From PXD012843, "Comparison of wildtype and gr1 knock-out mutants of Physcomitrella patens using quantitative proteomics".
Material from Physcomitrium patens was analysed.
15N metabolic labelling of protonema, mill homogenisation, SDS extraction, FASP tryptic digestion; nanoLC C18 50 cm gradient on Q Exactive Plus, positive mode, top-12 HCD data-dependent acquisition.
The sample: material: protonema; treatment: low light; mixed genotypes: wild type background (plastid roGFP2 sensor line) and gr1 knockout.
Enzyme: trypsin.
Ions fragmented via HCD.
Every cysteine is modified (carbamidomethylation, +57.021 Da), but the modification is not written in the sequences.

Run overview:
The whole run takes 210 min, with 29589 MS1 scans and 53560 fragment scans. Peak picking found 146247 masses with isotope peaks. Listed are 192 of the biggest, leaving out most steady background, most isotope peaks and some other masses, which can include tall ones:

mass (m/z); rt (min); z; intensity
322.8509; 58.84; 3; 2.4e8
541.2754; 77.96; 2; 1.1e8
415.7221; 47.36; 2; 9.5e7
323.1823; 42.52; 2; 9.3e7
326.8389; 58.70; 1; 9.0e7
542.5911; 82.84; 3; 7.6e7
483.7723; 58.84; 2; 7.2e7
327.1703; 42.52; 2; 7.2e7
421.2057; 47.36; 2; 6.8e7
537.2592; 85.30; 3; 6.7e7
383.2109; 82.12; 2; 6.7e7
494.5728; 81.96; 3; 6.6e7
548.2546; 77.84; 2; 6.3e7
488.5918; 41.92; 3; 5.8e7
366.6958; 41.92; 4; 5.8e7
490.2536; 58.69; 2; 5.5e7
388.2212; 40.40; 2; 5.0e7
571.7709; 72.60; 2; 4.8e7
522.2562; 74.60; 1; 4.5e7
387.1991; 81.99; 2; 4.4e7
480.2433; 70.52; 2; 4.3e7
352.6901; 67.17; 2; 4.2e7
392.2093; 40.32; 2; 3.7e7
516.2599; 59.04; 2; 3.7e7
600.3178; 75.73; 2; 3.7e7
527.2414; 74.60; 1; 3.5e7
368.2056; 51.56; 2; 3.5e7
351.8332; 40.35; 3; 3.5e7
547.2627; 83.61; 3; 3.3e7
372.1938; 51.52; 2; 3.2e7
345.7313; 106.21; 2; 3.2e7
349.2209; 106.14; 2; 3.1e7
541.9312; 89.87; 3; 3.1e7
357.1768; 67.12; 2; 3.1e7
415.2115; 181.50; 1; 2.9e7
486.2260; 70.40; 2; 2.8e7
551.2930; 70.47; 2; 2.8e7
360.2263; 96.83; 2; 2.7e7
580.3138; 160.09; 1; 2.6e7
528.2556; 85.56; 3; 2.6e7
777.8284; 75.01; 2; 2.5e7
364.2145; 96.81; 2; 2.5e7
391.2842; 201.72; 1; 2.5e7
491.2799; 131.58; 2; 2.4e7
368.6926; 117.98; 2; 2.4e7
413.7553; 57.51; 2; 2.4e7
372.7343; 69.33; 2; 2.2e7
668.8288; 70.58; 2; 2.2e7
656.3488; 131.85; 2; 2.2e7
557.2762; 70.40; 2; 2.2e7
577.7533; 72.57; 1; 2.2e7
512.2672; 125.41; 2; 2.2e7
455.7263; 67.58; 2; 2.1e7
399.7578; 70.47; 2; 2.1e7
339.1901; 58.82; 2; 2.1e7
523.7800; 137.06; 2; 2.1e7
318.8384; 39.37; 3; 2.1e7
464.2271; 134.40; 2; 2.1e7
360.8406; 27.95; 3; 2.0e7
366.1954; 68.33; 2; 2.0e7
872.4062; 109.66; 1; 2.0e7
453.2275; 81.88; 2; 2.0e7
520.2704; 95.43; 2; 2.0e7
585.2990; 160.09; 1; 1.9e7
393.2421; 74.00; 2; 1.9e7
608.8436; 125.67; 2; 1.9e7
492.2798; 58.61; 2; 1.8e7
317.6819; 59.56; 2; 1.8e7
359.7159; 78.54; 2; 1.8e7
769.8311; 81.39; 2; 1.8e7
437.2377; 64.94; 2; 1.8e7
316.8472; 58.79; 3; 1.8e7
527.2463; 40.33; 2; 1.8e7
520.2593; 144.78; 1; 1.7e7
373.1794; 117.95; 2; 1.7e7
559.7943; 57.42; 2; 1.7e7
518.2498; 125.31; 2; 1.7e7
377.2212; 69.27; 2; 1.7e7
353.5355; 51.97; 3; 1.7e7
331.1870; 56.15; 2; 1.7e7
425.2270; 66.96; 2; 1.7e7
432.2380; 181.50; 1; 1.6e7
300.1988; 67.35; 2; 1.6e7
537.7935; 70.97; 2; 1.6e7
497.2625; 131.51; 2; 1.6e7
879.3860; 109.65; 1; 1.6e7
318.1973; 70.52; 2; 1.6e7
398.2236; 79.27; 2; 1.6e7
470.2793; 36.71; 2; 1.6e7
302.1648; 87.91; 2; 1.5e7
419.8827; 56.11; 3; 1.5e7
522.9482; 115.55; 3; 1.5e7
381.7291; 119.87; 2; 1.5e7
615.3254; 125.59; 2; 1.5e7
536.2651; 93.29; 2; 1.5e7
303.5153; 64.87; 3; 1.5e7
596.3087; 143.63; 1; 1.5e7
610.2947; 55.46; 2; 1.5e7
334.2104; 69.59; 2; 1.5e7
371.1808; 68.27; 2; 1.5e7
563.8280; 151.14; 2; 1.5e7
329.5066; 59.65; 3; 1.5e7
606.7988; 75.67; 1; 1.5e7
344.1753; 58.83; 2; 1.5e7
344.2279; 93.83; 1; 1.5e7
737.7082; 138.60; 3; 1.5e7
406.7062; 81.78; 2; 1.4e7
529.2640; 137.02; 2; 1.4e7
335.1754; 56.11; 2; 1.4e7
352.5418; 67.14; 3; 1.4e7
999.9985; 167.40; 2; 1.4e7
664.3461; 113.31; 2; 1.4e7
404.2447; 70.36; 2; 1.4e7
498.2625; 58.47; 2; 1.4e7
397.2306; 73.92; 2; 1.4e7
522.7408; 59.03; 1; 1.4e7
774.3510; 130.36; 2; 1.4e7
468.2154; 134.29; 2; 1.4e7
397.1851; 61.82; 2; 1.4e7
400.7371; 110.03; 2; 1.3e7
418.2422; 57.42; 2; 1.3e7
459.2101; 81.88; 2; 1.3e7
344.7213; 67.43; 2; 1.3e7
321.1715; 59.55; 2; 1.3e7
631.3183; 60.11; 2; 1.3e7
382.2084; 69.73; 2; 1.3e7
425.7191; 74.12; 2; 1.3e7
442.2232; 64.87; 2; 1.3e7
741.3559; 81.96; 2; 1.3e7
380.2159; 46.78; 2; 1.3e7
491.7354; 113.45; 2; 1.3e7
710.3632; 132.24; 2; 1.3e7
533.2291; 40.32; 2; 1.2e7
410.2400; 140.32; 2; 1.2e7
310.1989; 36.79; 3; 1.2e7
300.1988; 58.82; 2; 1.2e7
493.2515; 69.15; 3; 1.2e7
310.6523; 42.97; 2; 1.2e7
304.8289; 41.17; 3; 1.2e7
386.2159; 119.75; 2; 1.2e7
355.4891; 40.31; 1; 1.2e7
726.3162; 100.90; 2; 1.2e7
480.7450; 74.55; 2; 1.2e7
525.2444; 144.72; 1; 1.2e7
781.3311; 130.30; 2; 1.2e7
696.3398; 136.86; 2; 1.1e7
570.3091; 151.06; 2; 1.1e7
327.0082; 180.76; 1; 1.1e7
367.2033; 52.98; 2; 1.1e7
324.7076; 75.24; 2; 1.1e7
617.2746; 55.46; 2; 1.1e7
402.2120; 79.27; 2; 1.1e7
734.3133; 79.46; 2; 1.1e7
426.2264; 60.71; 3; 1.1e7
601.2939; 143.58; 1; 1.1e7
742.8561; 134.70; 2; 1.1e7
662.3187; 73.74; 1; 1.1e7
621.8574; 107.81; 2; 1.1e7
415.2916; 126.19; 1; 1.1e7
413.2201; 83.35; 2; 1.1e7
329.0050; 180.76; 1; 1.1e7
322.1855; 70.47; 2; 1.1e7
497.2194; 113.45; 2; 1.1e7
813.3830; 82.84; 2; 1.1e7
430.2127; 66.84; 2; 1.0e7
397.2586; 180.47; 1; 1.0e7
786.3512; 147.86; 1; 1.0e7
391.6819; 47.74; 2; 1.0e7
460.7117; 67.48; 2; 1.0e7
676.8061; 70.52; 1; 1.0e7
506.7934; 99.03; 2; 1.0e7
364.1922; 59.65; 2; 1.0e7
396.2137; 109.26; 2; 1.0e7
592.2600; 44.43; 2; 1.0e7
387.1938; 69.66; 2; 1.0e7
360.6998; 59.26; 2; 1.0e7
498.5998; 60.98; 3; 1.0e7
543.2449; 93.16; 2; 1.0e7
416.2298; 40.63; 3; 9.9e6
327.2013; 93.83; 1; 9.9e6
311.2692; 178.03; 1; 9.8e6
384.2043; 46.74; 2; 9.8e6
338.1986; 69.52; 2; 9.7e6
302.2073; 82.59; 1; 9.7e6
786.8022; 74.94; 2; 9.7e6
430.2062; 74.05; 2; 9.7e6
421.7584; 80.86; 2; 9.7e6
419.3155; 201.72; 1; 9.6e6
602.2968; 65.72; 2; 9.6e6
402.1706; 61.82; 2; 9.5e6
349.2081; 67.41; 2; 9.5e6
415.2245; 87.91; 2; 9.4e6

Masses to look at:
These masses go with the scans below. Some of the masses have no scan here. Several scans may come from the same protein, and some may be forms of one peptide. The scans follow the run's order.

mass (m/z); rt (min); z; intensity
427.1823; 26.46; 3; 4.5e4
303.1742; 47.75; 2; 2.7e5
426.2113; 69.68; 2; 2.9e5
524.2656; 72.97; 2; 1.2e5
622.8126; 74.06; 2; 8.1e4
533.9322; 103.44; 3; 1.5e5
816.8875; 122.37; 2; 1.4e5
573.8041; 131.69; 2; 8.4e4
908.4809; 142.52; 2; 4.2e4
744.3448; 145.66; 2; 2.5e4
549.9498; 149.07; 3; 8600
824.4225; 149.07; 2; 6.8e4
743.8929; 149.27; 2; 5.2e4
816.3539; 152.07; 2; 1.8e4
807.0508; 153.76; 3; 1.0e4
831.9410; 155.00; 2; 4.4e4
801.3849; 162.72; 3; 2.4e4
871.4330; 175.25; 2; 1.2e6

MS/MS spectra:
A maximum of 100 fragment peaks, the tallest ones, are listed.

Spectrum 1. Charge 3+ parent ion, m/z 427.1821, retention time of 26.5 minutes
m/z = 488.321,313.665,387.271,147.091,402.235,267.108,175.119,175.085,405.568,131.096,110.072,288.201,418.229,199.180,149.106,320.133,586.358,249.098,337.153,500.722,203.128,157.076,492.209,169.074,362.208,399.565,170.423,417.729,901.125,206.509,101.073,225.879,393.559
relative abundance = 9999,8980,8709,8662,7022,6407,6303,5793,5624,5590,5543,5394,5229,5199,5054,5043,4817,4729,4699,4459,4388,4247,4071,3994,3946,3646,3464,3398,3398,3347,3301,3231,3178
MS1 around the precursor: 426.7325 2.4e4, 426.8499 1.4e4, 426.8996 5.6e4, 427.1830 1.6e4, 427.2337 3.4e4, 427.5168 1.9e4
Best candidate: none found

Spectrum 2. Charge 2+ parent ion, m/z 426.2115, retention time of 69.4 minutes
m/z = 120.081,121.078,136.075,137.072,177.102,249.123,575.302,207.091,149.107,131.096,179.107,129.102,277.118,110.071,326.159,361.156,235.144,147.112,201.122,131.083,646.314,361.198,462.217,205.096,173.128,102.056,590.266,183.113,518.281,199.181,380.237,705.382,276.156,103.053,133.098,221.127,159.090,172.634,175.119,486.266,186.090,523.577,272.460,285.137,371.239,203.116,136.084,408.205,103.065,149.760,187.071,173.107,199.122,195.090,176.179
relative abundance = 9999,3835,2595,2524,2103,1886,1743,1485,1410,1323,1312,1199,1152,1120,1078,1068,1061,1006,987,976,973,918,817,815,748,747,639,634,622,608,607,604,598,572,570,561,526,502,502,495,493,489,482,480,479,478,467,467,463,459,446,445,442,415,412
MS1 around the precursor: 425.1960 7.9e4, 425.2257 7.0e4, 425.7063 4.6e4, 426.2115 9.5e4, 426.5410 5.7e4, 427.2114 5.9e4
Best candidate: no reliable match

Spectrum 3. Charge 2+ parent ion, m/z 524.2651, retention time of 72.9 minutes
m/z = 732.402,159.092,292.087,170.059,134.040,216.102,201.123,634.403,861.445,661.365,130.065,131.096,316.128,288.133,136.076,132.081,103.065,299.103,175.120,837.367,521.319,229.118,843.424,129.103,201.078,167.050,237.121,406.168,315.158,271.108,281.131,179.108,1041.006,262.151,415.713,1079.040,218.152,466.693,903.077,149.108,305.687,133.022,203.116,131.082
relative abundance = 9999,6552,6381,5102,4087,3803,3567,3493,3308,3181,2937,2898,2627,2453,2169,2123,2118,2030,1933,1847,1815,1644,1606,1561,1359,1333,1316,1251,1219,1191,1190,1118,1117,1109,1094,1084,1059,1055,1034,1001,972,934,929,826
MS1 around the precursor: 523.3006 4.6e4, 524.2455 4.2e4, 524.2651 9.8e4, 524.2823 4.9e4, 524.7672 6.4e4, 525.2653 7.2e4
Best candidate: WEAGQTLSR
Match probability: 99%
Peak labels: y7 732.40, Imm-W 159.09, y8 861.45, y6 661.37, b2 316.13, a2 288.13, y1 175.12, y2 262.15

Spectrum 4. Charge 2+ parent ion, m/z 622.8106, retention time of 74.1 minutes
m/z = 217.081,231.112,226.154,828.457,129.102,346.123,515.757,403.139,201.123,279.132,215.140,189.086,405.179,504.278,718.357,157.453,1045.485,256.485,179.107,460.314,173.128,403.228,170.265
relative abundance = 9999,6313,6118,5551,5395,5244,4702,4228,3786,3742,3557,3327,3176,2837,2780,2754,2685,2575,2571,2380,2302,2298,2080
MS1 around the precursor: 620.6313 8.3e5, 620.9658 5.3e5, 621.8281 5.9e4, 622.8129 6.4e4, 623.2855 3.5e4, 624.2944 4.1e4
Best candidate: SEEAPVQPKPY
Match probability: 99%
Peak labels: b2 217.08, y7 828.46, b3 346.12, y2 279.13, a2 189.09, y4 504.28

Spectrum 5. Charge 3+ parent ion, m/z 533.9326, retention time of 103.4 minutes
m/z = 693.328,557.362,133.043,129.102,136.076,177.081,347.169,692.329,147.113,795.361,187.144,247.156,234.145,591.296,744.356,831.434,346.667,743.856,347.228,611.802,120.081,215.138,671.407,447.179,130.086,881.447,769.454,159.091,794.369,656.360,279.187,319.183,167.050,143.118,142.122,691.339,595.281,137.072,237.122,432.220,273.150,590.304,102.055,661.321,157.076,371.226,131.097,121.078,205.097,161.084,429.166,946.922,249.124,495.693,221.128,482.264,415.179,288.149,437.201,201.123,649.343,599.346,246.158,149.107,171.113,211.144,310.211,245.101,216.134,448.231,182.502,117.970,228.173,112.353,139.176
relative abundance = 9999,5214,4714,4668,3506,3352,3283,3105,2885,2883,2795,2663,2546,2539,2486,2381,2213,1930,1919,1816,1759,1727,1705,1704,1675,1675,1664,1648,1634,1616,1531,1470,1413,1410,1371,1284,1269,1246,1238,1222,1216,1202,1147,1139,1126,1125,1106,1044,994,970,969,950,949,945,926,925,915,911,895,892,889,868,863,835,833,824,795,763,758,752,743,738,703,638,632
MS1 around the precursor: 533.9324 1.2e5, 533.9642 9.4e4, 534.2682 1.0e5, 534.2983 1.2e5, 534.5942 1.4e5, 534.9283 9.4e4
Best candidate: ITYFQDRPDVMSK
Match probability: 85%
Peak labels: y11²⁺ 693.33, y1-H2O 129.10, Imm-Y 136.08, y3-H2O 347.17, y1 147.11, a2 187.14, y2 234.15, y12²⁺ isotope 744.36, y12²⁺ 743.86, y10²⁺ 611.80, Imm-F 120.08, b2 215.14, y1-NH3 130.09, y2-H2O 216.13

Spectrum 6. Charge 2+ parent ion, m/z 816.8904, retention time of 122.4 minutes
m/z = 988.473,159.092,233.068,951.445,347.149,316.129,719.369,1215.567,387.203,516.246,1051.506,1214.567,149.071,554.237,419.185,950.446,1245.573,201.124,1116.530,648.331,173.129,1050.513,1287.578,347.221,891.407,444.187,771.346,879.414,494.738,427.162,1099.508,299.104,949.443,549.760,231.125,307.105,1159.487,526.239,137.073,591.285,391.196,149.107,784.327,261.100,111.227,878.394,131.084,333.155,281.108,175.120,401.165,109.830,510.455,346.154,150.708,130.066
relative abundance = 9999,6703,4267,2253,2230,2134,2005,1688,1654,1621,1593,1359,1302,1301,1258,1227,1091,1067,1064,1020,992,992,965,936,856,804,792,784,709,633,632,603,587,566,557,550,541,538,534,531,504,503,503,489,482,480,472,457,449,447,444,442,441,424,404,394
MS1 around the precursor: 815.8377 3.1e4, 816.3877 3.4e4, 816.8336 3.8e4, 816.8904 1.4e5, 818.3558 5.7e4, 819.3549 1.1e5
Best candidate: SLWEQPGDAGSISER at M+1
Match probability: 90%
Peak labels: y10 988.47, Imm-W 159.09, internal WE 316.13, y7 719.37, b3 387.20, b4 516.25, y12 1245.57, b2 201.12, y11 1116.53, y6 648.33, a2 173.13, internal WEQ 444.19, y10²⁺ 494.74, y11-NH3 1099.51, y11-H2O²⁺ 549.76, y3 391.20, y1 175.12

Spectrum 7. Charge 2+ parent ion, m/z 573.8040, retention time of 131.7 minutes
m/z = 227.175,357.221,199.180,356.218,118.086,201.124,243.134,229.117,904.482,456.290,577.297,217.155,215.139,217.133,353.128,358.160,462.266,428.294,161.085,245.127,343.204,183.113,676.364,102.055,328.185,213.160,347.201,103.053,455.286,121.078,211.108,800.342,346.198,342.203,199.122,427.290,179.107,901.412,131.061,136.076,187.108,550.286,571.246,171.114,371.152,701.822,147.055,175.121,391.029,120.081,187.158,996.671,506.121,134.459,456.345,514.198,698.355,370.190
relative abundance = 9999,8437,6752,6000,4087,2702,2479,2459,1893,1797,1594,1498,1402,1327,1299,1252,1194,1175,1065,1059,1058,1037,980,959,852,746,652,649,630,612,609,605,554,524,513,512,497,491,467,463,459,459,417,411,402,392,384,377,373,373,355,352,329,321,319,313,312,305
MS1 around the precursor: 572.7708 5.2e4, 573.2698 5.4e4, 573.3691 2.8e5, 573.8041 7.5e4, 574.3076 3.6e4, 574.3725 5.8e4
Best candidate: LEDLVDSLSR
Match probability: 99%
Peak labels: y3-H2O 357.22, b2 243.13, y8 904.48, y5 577.30, a2 215.14, b3 358.16, y4 462.27, y2-NH3 245.13, y6 676.36, Imm-E 102.06, internal DLV 328.19, y1 175.12

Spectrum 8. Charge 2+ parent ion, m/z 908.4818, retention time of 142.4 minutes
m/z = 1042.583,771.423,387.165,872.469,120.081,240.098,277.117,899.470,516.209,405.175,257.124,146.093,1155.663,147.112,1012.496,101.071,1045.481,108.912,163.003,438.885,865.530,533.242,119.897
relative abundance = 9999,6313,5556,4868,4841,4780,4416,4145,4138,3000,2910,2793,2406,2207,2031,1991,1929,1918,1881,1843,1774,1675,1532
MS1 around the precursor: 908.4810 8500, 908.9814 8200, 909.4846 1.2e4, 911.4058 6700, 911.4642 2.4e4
Best candidate: QQFEQIGLTPEEVVAK
Match probability: 90%
Peak labels: y10 1042.58, y7 771.42, b3-NH3 387.17, y8 872.47, Imm-F 120.08, b2-NH3 240.10, internal FE 277.12, p-H2O²⁺ 899.47, b4-NH3 516.21, internal QFE 405.18, b2 257.12, y11 1155.66, y1 147.11, a1 101.07, b4 533.24

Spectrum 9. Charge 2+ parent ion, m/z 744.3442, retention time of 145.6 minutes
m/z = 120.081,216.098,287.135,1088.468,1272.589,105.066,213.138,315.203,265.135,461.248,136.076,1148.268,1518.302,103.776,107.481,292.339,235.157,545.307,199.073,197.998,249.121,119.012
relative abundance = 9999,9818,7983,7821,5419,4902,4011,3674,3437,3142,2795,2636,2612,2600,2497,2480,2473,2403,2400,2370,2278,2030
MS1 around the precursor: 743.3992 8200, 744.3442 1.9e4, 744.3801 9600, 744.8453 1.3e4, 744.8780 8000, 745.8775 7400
Best candidate: SQALSDFYDQWK
Match probability: 90%
Peak labels: Imm-F 120.08, b2 216.10, b3 287.14, y8 1088.47, y10 1272.59, y3 461.25, Imm-Y 136.08, b2-NH3 199.07

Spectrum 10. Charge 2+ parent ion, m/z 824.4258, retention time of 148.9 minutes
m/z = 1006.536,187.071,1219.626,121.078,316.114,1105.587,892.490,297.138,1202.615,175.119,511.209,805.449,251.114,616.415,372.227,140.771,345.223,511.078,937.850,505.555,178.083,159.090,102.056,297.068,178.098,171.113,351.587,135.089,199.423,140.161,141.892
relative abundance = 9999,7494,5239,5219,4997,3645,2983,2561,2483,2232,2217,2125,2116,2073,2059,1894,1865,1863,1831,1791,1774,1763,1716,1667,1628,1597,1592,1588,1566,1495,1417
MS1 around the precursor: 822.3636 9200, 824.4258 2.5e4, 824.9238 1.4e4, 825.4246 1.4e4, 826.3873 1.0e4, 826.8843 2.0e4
Best candidate: GEELNVNSAFIEGIR
Match probability: 99%
Peak labels: y9 1006.54, b2 187.07, y11 1219.63, b3 316.11, y10 1105.59, y8 892.49, y11-NH3 1202.62, y1 175.12, y7 805.45, y3 345.22, Imm-E 102.06, internal GI 171.11

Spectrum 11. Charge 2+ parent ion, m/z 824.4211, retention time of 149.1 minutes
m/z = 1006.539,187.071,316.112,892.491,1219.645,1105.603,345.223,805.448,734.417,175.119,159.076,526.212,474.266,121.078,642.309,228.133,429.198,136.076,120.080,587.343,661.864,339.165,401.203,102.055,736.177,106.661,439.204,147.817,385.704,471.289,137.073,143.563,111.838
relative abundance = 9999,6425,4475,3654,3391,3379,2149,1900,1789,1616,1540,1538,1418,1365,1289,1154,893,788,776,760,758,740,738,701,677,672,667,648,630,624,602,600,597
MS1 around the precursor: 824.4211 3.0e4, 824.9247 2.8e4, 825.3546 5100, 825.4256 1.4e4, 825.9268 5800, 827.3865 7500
Same precursor as scan 10 and at about the same time. Recurring here: scan 10's b3, y1, y3, y7, y8, y9, y10 and y11.
Best candidate: GEELNVNSAFIEGIR
Match probability: 99%
Peak labels: y9 1006.54, b2 187.07, b3 316.11, y8 892.49, y11 1219.65, y10 1105.60, y3 345.22, y7 805.45, y6 734.42, y1 175.12, a2 159.08, b5-NH3 526.21, y4 474.27, b6 642.31, internal LN 228.13, b4 429.20, Imm-F 120.08, y5 587.34, a4 401.20, Imm-E 102.06

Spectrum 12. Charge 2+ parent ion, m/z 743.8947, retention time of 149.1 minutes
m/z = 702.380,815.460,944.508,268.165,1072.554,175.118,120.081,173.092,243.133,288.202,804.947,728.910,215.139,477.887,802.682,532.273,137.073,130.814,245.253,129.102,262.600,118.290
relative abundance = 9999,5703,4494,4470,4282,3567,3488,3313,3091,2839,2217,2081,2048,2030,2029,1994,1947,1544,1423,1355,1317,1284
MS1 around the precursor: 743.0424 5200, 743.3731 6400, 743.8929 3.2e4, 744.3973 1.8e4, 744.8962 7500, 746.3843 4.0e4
Best candidate: ATLEQEIGLDELR
Match probability: 99%
Peak labels: y6 702.38, y7 815.46, y8 944.51, b3-H2O 268.17, y9 1072.55, y1 175.12, b2 173.09, internal LE 243.13, y2 288.20, internal TL 215.14, y4 532.27

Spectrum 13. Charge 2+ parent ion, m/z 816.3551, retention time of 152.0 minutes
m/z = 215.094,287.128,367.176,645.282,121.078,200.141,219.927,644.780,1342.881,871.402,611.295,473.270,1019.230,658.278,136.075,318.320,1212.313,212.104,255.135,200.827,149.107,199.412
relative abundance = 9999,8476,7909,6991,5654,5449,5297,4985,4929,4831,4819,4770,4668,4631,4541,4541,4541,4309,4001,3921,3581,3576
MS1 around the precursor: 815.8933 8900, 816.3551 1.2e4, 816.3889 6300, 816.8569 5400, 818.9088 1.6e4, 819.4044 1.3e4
Best candidate: no peptide assigned

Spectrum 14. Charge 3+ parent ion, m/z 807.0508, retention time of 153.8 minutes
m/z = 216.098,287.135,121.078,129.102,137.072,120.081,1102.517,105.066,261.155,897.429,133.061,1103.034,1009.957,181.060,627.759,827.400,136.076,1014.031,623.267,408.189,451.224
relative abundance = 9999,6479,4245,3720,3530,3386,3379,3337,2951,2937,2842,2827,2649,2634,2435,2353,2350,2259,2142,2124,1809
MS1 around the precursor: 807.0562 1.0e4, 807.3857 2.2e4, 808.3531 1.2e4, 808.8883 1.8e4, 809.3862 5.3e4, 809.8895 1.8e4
Best candidate: SQALSDFYDQWKEEALVM(+15.99)NK at M+1
Match probability: 90%
Peak labels: b2 216.10, b3 287.14, y1-H2O 129.10, Imm-F 120.08, y2 261.16, y16²⁺ 1009.96, Imm-Y 136.08, y3 408.19

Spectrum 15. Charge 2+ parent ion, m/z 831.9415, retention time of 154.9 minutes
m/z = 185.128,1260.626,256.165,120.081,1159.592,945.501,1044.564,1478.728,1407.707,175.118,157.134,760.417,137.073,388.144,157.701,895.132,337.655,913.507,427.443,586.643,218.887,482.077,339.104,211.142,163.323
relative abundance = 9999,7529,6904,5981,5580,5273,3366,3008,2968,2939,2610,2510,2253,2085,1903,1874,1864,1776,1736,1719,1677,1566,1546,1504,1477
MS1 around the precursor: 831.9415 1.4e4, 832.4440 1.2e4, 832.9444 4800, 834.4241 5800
Best candidate: IAAFTDVNATEILER
Match probability: 99%
Peak labels: b2 185.13, b3 256.17, Imm-F 120.08, y10 1159.59, y8 945.50, y9 1044.56, y12 1407.71, y1 175.12, a2 157.13, y6 760.42

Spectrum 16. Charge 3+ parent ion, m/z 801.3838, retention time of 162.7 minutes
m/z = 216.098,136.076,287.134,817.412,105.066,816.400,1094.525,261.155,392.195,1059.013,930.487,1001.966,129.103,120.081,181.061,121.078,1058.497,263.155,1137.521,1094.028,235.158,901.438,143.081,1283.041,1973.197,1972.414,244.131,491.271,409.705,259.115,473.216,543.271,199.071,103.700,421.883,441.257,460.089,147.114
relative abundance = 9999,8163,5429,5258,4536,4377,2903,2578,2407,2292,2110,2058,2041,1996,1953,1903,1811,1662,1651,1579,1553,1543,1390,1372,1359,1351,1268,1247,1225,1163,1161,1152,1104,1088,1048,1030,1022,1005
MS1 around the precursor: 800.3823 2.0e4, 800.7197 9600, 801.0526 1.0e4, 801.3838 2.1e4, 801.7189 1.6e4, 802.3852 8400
Best candidate: SQALSDFYDQWKEEALVMNK
Match probability: 90%
Peak labels: b2 216.10, Imm-Y 136.08, b3 287.13, y18²⁺ isotope 1094.53, y2 261.16, y3 392.20, y16²⁺ 1001.97, y1-H2O 129.10, Imm-F 120.08, y17²⁺ 1058.50, y18²⁺ 1094.03, y2-NH3 244.13, y4 491.27, b2-NH3 199.07, y1 147.11

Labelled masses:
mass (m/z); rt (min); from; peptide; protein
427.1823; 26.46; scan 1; unknown; -
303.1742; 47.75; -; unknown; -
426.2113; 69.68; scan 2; unknown; -
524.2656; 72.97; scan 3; WEAGQTLSR; a variant or close relative of Puromycin-sensitive aminopeptidase (A0A2K1IBD5)
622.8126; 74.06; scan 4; SEEAPVQPKPY; Sec-independent protein translocase protein TATB, chloroplastic (A9U0H1)
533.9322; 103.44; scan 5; ITYFQDRPDVMSK; a variant or close relative of Puromycin-sensitive aminopeptidase (A0A2K1IBD5)
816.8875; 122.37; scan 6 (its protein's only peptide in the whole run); SLWEQPGDAGSISER at M+1; GIY-YIG domain-containing protein (A0A2K1JMW9) (rests on one peptide)
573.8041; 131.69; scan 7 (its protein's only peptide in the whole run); LEDLVDSLSR; LLP1 (rests on one peptide)
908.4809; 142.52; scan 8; QQFEQIGLTPEEVVAK; Protein TIC 40, chloroplastic (A0A2K1KQ09)
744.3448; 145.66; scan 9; SQALSDFYDQWK; Puromycin-sensitive aminopeptidase (A0A2K1IBD5)
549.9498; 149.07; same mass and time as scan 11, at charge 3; GEELNVNSAFIEGIR; Puromycin-sensitive aminopeptidase (A0A2K1IBD5)
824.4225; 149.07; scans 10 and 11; GEELNVNSAFIEGIR; Puromycin-sensitive aminopeptidase (A0A2K1IBD5)
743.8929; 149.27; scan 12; ATLEQEIGLDELR; Sec-independent protein translocase protein TATB, chloroplastic (A9U0H1)
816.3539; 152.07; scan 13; unknown; -
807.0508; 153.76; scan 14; SQALSDFYDQWKEEALVM(+15.99)NK at M+1; Puromycin-sensitive aminopeptidase (A0A2K1IBD5)
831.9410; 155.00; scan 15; IAAFTDVNATEILER; Protein TIC 40, chloroplastic (A0A2K1KQ09)
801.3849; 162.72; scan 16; SQALSDFYDQWKEEALVMNK; Puromycin-sensitive aminopeptidase (A0A2K1IBD5)
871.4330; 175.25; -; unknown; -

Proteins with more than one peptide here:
- Scans 3, 5, 9, 10, 11, 14 and 16: 5 peptides of Puromycin-sensitive aminopeptidase (LOC112277956, A0A2K1IBD5) or of its close relatives.
- Scans 4 and 12: 2 peptides of Sec-independent protein translocase protein TATB, chloroplastic (LOC112293463, A9U0H1). These scans cover residues 150-162 and 205-215 of its 289 residues.
- Scans 8 and 15: 2 peptides of Protein TIC 40, chloroplastic (LOC112281830, A0A2K1KQ09). These scans cover residues 228-242 and 384-399 of its 457 residues.